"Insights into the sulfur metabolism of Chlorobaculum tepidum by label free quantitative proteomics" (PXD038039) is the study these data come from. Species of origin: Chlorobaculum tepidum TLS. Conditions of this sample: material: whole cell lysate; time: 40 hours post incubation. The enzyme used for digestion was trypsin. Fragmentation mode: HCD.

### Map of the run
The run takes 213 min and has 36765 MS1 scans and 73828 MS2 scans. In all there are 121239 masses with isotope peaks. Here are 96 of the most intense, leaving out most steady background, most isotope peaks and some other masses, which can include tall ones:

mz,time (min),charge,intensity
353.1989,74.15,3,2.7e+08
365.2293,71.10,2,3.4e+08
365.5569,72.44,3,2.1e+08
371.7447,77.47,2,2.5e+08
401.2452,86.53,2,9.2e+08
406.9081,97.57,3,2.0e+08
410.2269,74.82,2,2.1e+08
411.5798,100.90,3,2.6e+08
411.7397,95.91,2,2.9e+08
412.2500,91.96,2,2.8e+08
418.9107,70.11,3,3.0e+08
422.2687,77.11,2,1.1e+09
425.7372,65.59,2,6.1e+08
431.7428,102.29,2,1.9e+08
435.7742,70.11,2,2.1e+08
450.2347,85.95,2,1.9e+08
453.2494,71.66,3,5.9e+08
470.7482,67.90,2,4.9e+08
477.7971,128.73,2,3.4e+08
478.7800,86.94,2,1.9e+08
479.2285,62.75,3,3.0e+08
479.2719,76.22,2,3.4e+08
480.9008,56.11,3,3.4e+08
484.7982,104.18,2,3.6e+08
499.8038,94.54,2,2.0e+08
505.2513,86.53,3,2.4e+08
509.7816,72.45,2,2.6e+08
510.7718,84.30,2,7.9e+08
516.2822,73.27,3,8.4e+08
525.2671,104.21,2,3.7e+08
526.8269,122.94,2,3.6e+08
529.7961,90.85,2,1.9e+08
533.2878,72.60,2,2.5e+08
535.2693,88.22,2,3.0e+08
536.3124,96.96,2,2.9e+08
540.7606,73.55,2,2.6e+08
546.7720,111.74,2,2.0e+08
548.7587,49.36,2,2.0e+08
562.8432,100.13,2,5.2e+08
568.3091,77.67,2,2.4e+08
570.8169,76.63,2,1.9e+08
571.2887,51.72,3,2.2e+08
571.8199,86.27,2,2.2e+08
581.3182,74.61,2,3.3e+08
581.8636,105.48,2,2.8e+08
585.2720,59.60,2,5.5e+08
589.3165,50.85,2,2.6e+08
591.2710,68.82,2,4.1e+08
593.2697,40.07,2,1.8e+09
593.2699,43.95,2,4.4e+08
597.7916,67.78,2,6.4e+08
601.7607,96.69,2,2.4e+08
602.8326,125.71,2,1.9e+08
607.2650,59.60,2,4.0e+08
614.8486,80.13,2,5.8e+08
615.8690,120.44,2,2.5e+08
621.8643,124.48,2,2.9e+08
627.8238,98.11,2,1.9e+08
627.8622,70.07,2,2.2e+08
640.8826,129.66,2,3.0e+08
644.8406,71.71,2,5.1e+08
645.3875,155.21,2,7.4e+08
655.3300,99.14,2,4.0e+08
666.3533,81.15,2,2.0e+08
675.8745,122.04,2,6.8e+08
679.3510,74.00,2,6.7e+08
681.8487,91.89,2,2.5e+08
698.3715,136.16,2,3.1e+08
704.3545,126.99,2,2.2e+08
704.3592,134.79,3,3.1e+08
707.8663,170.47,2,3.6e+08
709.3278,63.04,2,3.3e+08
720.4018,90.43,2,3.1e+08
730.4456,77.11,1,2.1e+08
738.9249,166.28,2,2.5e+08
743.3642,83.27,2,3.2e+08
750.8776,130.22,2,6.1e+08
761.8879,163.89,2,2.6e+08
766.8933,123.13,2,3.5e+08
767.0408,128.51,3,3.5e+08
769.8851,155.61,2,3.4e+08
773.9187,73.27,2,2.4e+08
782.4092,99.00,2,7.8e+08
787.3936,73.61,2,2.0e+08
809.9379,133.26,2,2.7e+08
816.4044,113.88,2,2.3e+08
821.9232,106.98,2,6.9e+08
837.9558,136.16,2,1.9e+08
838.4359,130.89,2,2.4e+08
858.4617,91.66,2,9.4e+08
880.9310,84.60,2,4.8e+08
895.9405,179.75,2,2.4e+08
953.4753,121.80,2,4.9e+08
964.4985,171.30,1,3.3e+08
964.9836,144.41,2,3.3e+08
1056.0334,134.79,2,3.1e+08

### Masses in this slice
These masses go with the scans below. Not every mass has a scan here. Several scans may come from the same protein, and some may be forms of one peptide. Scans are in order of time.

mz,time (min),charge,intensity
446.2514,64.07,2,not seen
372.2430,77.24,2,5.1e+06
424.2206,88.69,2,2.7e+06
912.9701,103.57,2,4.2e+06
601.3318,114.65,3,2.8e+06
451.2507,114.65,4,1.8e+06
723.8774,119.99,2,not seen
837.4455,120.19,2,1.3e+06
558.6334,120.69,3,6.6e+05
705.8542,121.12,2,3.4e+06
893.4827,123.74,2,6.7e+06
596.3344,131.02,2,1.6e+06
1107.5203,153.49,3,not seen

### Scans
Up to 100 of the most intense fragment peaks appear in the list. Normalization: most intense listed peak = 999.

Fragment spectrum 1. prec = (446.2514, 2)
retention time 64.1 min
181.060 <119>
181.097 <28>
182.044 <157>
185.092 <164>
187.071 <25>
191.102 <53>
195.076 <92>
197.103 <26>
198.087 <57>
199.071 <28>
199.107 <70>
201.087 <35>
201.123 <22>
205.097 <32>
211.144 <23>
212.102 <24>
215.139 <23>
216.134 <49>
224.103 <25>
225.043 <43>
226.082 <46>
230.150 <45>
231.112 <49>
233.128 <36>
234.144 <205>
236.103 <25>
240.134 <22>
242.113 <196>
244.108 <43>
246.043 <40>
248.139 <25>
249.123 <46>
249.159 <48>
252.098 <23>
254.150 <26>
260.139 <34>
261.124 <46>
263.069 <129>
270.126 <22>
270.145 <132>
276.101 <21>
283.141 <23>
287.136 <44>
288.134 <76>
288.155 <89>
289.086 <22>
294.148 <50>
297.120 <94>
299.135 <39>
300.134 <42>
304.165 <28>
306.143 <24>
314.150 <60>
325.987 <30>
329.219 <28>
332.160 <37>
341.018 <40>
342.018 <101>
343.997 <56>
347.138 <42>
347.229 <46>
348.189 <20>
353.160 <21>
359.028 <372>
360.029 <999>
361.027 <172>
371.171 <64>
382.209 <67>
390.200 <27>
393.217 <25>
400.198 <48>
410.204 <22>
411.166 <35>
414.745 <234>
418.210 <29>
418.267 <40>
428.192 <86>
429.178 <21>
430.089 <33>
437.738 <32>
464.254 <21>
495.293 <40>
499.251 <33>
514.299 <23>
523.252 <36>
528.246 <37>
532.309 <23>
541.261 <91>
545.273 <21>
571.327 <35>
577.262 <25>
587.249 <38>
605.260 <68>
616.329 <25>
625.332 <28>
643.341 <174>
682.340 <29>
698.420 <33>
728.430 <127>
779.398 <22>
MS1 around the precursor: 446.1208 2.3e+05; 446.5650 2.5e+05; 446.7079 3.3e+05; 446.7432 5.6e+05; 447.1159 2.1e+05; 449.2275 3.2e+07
Peptide call: YIT(-18.01)NALSK [outside chance]
From: DUF4136 domain-containing protein (CT1157, Q8KD97), if the peptide is right
Labelled peaks: 234.144 [y2] | 347.229 [y3] | 418.267 [y4] | 532.309 [y5] | 728.430 [y7] | 545.273 [b5] | 216.134 [y2-H2O] | 329.219 [y3-H2O] | 201.123 [y4-NH3^2] | 514.299 [y5-H2O] | 528.246 [b5-NH3] | 249.159 [a2] | 437.738 [parent-NH3^2]

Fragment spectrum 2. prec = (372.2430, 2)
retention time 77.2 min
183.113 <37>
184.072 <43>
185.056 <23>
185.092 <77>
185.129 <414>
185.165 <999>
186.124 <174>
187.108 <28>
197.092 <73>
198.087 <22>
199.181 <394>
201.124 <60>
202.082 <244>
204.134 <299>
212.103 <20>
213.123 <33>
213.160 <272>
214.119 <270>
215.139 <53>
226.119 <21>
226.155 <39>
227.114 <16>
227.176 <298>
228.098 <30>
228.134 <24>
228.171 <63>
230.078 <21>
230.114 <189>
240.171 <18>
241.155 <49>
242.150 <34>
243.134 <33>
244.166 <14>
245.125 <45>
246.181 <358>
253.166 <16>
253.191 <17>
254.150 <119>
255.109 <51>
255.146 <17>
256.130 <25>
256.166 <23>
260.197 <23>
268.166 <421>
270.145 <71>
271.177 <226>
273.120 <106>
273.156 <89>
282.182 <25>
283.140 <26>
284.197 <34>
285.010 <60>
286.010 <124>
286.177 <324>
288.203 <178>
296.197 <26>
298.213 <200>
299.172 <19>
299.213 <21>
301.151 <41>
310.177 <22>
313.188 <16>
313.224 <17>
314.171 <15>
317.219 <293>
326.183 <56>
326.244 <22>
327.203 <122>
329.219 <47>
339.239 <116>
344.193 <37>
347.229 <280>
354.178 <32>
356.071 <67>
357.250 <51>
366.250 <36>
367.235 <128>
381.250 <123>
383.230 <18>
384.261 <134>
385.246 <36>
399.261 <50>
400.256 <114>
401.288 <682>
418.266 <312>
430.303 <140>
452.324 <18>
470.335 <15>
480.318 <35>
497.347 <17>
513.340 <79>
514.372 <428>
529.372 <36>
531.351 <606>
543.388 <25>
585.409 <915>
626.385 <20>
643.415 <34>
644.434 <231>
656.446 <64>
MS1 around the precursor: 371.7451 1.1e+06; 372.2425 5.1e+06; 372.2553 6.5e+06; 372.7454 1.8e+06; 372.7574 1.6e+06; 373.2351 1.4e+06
Peptide call: SAAILIR [outside chance] or SAAILLR [outside chance] or SAALLLR [outside chance]
Mass alone cannot separate the I and L versions.
From: DUF4136 domain-containing protein (CT1157, Q8KD97)
Labelled peaks for the first candidate: 288.203 [y2] | 401.288 [y3] | 514.372 [y4] | 585.409 [y5] | 656.446 [y6] | 230.114 [b3] | 271.177 [y2-NH3] | 384.261 [y3-NH3] | 497.347 [y4-NH3] | 212.103 [b3-H2O] | 256.166 [AAI internal] | 298.213 [AIL internal]
Apparently also in the isolation window: VNVLLGK, charge 2, m/z 371.74; its peaks: 204.134 [y2] | 214.119 [b2] | 313.188 [b3] | 317.219 [y3] | 430.303 [y4] | 529.372 [y5] | 643.415 [y6]

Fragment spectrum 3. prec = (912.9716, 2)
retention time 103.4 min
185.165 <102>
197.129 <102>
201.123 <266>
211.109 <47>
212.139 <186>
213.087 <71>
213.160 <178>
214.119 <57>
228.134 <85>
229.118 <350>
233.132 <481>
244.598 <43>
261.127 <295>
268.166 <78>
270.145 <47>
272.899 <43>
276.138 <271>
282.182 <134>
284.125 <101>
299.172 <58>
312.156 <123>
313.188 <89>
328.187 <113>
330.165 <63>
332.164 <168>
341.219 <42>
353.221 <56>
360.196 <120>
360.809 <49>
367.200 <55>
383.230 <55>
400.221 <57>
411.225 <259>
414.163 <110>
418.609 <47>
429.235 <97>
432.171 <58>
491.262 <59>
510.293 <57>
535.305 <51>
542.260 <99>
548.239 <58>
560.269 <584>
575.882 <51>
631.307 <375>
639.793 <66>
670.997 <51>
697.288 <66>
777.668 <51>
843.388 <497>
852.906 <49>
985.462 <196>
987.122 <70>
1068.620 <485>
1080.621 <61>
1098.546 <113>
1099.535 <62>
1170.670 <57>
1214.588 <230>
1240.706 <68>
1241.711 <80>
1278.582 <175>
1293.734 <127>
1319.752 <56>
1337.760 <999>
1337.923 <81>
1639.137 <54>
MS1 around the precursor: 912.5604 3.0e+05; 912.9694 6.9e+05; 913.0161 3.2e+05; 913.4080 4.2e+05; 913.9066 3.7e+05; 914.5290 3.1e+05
Peptide call: VEVTVQALAAPDAPSNDK [probable]
From: DUF4136 domain-containing protein (CT1157, Q8KD97)
Labelled peaks: 560.269 [y5] | 631.307 [y6] | 843.388 [y8] | 985.462 [y10] | 1098.546 [y11] | 229.118 [b2] | 328.187 [b3] | 429.235 [b4] | 542.260 [y5-H2O] | 211.109 [b2-H2O] | 411.225 [b4-H2O] | 510.293 [b5-H2O] | 201.123 [a2] | 284.125 [APD internal] | 299.172 [VQA internal] | 312.156 [EVT-H2O internal] | 313.188 [QAL internal] | 330.165 [EVT internal] | 353.221 [LAAP internal] | 400.221 [TVQA internal] | 414.163 [PSND internal]
Apparently also in the isolation window: M(+15.99)IATDPGSVNDM(+15.99)ASWAK, charge 2, m/z 913.41; its peaks: 261.127 [b2] | 332.164 [b3] | 491.262 [y4] | 548.239 [b5] | 1278.582 [y12]

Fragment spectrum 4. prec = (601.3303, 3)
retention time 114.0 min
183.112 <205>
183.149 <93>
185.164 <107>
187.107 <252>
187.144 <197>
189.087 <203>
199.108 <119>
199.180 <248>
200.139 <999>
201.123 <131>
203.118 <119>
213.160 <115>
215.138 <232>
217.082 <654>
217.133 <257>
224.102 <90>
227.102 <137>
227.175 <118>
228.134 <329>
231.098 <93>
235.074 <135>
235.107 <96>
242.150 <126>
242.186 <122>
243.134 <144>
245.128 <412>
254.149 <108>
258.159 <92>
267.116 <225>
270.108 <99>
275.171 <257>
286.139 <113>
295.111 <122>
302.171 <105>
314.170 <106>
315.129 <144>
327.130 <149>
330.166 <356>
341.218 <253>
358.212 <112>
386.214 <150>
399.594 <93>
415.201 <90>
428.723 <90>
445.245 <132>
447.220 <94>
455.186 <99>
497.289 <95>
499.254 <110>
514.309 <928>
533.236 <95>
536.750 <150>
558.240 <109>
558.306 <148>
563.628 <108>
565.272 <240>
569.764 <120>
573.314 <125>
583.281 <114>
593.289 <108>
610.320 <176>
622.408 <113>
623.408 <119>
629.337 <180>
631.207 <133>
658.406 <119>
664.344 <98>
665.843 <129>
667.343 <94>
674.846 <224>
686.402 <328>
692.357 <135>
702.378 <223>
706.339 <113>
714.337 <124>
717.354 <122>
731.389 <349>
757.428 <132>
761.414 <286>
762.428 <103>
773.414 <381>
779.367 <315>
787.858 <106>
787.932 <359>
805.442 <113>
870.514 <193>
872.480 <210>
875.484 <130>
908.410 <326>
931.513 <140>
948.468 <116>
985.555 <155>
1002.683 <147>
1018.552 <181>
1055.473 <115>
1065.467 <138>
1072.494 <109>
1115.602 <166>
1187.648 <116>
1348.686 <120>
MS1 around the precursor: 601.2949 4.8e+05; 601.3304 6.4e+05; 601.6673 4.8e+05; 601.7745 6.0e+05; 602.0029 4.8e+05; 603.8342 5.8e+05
Peptide call: NLILEAYDLKDPNRK [secure]
From: DUF4136 domain-containing protein (CT1157, Q8KD97)
Labelled peaks: 514.309 [y4] | 629.337 [y5] | 757.428 [y6] | 870.514 [y7] | 610.320 [y10^2] | 1348.686 [y11] | 674.846 [y11^2] | 731.389 [y12^2] | 787.932 [y13^2] | 228.134 [b2] | 341.218 [b3] | 665.843 [y11-H2O^2] | 200.139 [a2] | 314.170 [LEA internal] | 327.130 [DPN internal]

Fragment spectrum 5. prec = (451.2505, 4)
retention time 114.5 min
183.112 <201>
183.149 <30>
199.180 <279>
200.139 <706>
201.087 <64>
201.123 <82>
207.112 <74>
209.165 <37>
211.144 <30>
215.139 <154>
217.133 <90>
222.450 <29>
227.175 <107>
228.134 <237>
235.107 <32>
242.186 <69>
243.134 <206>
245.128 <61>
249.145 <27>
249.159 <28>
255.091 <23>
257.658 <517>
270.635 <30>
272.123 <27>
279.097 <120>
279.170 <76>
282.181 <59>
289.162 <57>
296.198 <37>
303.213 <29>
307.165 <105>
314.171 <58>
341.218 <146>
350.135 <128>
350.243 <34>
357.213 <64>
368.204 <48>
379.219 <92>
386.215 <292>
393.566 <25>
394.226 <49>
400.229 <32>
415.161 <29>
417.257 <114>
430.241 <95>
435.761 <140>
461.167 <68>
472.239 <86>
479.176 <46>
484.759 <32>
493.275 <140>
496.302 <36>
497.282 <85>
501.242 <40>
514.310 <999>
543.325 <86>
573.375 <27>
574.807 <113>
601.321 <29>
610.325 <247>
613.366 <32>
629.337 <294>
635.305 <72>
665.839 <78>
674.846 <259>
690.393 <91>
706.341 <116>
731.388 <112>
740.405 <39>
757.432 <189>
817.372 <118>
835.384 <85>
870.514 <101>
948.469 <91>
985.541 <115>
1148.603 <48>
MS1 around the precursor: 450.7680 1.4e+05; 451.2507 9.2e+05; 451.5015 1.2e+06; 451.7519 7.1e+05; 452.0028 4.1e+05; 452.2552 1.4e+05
Same neutral mass as scan 4, at another charge. Shared peaks include scan 4's b3, y4, y5, y6, y7, y10^2, y11^2 and y12^2.
Peptide call: NLILEAYDLKDPNRK [secure]
From: DUF4136 domain-containing protein (CT1157, Q8KD97)
Labelled peaks: 303.213 [y2] | 417.257 [y3] | 514.310 [y4] | 257.658 [y4^2] | 629.337 [y5] | 757.432 [y6] | 379.219 [y6^2] | 870.514 [y7] | 435.761 [y7^2] | 985.541 [y8] | 493.275 [y8^2] | 1148.603 [y9] | 574.807 [y9^2] | 610.325 [y10^2] | 674.846 [y11^2] | 731.388 [y12^2] | 228.134 [b2] | 341.218 [b3] | 400.229 [y3-NH3] | 496.302 [y4-H2O] | 497.282 [y4-NH3] | 249.145 [y4-NH3^2] | 740.405 [y6-NH3] | 484.759 [y8-NH3^2] | 601.321 [y10-H2O^2] | 665.839 [y11-H2O^2] | 200.139 [a2] | 199.180 [LI-CO internal] | 201.087 [EA internal] | 207.112 [AY-CO internal] | 215.139 [LE-CO internal] | 227.175 [LI internal] | 235.107 [AY internal] | 242.186 [LK internal] | 243.134 [LE internal] | 279.097 [YD internal] | 314.171 [LEA internal] | 350.135 [AYD internal] | 357.213 [DLK internal] | 368.204 [PNR internal] | 472.239 [DLKD internal] | 479.176 [EAYD internal]

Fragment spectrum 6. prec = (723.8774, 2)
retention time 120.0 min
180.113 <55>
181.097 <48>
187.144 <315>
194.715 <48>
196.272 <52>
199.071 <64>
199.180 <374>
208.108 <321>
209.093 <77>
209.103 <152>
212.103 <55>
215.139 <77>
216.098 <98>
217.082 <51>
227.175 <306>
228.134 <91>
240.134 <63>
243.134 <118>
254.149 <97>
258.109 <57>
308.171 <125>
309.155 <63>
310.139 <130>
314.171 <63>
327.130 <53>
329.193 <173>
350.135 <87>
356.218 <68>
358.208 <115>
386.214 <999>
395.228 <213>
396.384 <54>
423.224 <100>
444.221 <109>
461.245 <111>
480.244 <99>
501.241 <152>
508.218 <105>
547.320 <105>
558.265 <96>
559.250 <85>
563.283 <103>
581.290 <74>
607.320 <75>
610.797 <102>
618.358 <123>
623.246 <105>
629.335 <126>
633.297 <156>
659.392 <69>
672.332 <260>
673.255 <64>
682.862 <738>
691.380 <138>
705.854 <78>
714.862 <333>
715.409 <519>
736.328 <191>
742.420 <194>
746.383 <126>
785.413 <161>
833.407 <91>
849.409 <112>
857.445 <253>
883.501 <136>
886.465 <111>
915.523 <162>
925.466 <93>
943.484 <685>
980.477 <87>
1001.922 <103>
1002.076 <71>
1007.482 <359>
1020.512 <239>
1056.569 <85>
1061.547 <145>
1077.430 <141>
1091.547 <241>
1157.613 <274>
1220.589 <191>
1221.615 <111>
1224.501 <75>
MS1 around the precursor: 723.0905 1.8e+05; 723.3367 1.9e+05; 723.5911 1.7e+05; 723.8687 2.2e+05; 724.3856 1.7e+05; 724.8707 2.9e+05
Peptide call: ILEAYDLKDPNR [probable]
From: DUF4136 domain-containing protein (CT1157, Q8KD97)
Labelled peaks: 386.214 [y3] | 501.241 [y4] | 629.335 [y5] | 742.420 [y6] | 857.445 [y7] | 1020.512 [y8] | 1091.547 [y9] | 1220.589 [y10] | 610.797 [y10^2] | 227.175 [b2] | 356.218 [b3] | 1061.547 [b9] | 199.180 [a2] | 314.171 [LEA internal] | 327.130 [DPN internal] | 350.135 [AYD internal]

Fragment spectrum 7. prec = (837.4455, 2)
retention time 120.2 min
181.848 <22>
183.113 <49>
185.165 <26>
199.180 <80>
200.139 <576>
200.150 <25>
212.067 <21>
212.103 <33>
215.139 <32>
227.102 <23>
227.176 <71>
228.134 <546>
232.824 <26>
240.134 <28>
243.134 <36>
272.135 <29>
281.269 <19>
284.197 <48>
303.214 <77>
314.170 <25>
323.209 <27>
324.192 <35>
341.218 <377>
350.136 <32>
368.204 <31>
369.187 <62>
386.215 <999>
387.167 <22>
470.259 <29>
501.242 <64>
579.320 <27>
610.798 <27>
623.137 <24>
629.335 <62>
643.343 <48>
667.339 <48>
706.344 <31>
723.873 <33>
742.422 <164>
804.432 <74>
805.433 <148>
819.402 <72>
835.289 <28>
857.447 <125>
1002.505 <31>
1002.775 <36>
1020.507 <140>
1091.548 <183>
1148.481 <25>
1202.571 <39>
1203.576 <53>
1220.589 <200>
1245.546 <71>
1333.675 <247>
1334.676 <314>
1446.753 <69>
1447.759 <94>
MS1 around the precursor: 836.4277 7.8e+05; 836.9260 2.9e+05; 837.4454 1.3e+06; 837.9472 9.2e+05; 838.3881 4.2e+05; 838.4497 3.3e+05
Against scan 4, the neutral mass is about 128.09 Da lighter. Shared peaks include that scan's b2 and b3. Shifted by that mass: that scan's y4 to 386.215 (y3 here), y5 to 501.242 (y4 here), y6 to 629.335 (y5 here), y7 to 742.422 (y6 here), y11 to 1220.589 (y10 here).
Peptide call: NLILEAYDLKDPNR [secure]
From: DUF4136 domain-containing protein (CT1157, Q8KD97)
Labelled peaks: 386.215 [y3] | 501.242 [y4] | 629.335 [y5] | 742.422 [y6] | 857.447 [y7] | 1020.507 [y8] | 1091.548 [y9] | 1220.589 [y10] | 610.798 [y10^2] | 1333.675 [y11] | 667.339 [y11^2] | 1446.753 [y12] | 228.134 [b2] | 341.218 [b3] | 272.135 [y2-NH3] | 368.204 [y3-H2O] | 369.187 [y3-NH3] | 1002.505 [y8-H2O] | 1202.571 [y10-H2O] | 323.209 [b3-H2O] | 324.192 [b3-NH3] | 200.139 [a2] | 199.180 [LI-CO internal] | 212.103 [PN internal] | 215.139 [LE-CO internal] | 227.176 [LI internal] | 243.134 [LE internal] | 314.170 [LEA internal] | 350.136 [AYD internal] | 1203.576 [y10-H2O iso1] | 1334.676 [y11 iso1] | 1447.759 [y12 iso1]

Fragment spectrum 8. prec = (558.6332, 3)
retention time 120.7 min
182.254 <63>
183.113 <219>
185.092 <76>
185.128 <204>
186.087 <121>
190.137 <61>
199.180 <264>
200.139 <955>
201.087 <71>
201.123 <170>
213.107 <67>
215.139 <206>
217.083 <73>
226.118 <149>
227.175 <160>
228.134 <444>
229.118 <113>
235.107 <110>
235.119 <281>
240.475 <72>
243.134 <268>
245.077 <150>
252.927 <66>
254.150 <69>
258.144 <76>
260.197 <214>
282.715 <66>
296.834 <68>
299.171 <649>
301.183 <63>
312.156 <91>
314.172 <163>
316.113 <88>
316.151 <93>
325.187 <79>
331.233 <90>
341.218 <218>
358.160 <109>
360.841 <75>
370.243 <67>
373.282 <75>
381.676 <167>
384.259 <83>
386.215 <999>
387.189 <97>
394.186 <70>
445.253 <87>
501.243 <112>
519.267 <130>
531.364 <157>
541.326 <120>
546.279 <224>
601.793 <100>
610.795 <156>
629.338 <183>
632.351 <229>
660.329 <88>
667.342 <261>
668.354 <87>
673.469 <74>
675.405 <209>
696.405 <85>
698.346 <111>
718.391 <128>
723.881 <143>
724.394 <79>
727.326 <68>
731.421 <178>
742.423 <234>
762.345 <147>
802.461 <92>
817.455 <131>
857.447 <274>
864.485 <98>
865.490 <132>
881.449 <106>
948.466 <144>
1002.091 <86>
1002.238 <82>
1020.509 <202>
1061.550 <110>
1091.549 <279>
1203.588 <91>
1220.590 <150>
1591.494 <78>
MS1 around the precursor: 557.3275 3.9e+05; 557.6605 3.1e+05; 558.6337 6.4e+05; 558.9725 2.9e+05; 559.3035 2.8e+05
The same neutral mass as scan 7, at another charge. Shared peaks include scan 7's y5, y6, y7, y8, y9, y10, y10^2 and y11^2.
Peptide call: NLILEAYDLKDPNR [secure]
From: DUF4136 domain-containing protein (CT1157, Q8KD97)
Labelled peaks: 386.215 [y3] | 501.243 [y4] | 629.338 [y5] | 742.423 [y6] | 857.447 [y7] | 1020.509 [y8] | 1091.549 [y9] | 546.279 [y9^2] | 1220.590 [y10] | 610.795 [y10^2] | 667.342 [y11^2] | 723.881 [y12^2] | 228.134 [b2] | 341.218 [b3] | 817.455 [b7] | 601.793 [y10-H2O^2] | 200.139 [a2] | 314.172 [LEA internal]

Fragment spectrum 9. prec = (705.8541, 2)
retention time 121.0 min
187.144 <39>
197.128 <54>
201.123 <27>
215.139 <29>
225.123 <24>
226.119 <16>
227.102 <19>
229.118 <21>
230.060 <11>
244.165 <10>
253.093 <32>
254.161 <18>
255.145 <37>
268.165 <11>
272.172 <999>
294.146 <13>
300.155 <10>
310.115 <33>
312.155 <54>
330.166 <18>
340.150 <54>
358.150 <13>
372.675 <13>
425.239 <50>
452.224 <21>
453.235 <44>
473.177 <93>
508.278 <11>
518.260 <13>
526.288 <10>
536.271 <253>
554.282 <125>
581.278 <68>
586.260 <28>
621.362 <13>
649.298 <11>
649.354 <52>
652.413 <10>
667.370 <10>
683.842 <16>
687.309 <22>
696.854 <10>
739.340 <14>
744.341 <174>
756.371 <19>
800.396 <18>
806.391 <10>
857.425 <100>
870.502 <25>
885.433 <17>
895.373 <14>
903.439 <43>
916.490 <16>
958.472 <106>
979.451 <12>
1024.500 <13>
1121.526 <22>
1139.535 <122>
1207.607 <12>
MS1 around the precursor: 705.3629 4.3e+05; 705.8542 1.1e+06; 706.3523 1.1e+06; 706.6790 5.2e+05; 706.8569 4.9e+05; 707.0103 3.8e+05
Peptide call: (-17.03)-QIDLTIYGHDPR [secure]
From: DUF4136 domain-containing protein (CT1157, Q8KD97)
Labelled peaks: 272.172 [y2] | 581.278 [y5] | 744.341 [y6] | 372.675 [y6^2] | 857.425 [y7] | 958.472 [y8] | 225.123 [b2] | 340.150 [b3] | 453.235 [b4] | 554.282 [b5] | 667.370 [b6] | 1024.500 [b9] | 1139.535 [b10] | 254.161 [y2-H2O] | 255.145 [y2-NH3] | 536.271 [b5-H2O] | 649.354 [b6-H2O] | 1121.526 [b10-H2O] | 197.128 [a2] | 312.155 [a3] | 425.239 [a4] | 526.288 [a5] | 696.854 [parent-H2O^2] | 187.144 [LT-CO internal] | 201.123 [ID-CO internal] | 215.139 [LT internal] | 229.118 [ID internal] | 253.093 [HD internal] | 310.115 [GHD internal] | 330.166 [DLT internal] | 358.150 [YGH internal] | 473.177 [YGHD internal]

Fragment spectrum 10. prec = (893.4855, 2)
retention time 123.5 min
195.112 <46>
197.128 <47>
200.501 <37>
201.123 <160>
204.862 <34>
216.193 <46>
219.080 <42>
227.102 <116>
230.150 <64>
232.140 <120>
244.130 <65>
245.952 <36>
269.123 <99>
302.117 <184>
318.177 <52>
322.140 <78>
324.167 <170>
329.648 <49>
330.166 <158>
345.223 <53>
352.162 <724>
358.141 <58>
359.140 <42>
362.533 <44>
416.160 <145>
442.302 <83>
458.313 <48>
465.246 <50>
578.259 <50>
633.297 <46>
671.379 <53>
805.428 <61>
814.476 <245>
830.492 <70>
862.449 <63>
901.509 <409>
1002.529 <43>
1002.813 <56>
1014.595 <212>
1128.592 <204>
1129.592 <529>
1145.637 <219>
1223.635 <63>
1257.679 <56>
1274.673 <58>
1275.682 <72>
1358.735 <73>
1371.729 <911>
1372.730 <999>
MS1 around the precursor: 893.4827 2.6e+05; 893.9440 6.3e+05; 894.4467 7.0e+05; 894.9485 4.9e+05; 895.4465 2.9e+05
Peptide call: no peptide assigned
A peptide near this m/z would explain some peaks: GGPGM(+15.99)PEMLSPTSAIIGR, charge 2, m/z 893.94; its peaks: 232.140 [y2] | 269.123 [b4] | 345.223 [y3] | 416.160 [b5] | 814.476 [y8] | 901.509 [y9] | 1014.595 [y10] | 1145.637 [y11] | 1274.673 [y12] | 1371.729 [y13]

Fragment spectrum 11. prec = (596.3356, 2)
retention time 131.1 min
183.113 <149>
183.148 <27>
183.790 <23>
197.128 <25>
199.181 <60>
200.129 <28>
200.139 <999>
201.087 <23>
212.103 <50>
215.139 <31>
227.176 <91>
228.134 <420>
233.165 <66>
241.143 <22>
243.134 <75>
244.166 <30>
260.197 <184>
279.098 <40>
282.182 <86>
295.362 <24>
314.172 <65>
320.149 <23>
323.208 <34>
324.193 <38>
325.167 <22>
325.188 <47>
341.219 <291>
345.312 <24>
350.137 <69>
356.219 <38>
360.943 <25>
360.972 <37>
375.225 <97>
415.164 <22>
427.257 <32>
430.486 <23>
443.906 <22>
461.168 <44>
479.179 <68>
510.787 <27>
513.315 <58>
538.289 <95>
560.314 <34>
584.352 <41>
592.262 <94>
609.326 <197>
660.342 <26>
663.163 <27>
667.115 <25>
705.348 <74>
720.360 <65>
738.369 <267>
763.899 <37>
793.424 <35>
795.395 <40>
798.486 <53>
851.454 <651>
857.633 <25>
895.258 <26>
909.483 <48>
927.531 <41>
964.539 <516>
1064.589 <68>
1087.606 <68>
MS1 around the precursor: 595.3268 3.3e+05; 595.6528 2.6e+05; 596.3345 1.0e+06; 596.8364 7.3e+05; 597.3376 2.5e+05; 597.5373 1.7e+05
Compared with scan 7, this peptide measures about 482.22 Da lighter. The peaks in common include scan 7's b2 and b3. Moved by the same mass: that scan's y6 to 260.197 (y2 here), y7 to 375.225 (y3 here), y8 to 538.289 (y4 here), y9 to 609.326 (y5 here), y10 to 738.369 (y6 here).
Peptide call: NLILEAYDLK [secure]
From: DUF4136 domain-containing protein (CT1157, Q8KD97)
Labelled peaks: 260.197 [y2] | 375.225 [y3] | 538.289 [y4] | 609.326 [y5] | 738.369 [y6] | 851.454 [y7] | 964.539 [y8] | 228.134 [b2] | 341.219 [b3] | 720.360 [y6-H2O] | 323.208 [b3-H2O] | 324.193 [b3-NH3] | 200.139 [a2] | 199.181 [LI-CO internal] | 201.087 [EA internal] | 215.139 [LE-CO internal] | 227.176 [LI internal] | 243.134 [LE internal] | 279.098 [YD internal] | 314.172 [LEA internal] | 350.137 [AYD internal] | 356.219 [ILE internal] | 427.257 [ILEA internal] | 479.179 [EAYD internal]

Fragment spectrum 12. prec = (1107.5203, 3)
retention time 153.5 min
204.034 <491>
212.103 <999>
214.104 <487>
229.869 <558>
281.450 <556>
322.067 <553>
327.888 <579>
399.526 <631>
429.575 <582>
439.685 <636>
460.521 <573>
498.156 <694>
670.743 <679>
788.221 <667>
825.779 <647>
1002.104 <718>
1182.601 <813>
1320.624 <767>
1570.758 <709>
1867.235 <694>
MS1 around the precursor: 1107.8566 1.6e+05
Peptide call: no confident match

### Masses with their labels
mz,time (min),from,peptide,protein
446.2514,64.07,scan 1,YIT(-18.01)NALSK (only a guess),"DUF4136 domain-containing protein (Q8KD97), if the peptide is right"
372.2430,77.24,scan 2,SAAILIR (I or L uncertain),DUF4136 domain-containing protein (Q8KD97)
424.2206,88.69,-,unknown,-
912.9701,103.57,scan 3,VEVTVQALAAPDAPSNDK,DUF4136 domain-containing protein (Q8KD97)
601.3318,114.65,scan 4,NLILEAYDLKDPNRK,DUF4136 domain-containing protein (Q8KD97)
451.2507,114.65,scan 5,NLILEAYDLKDPNRK,DUF4136 domain-containing protein (Q8KD97)
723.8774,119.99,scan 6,ILEAYDLKDPNR,DUF4136 domain-containing protein (Q8KD97)
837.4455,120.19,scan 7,NLILEAYDLKDPNR,DUF4136 domain-containing protein (Q8KD97)
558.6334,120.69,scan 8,NLILEAYDLKDPNR,DUF4136 domain-containing protein (Q8KD97)
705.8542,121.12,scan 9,(-17.03)-QIDLTIYGHDPR,DUF4136 domain-containing protein (Q8KD97)
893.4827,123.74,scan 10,unknown,-
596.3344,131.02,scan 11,NLILEAYDLK,DUF4136 domain-containing protein (Q8KD97)
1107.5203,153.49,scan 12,unknown,-

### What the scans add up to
- Scans 2, 3, 4, 5, 6, 7, 8, 9 and 11: 7 peptides of DUF4136 domain-containing protein (CT1157, Q8KD97). These scans cover residues 44-61, 103-109, 156-170 and 209-220 of its 226 residues. Scan 1 may belong here too.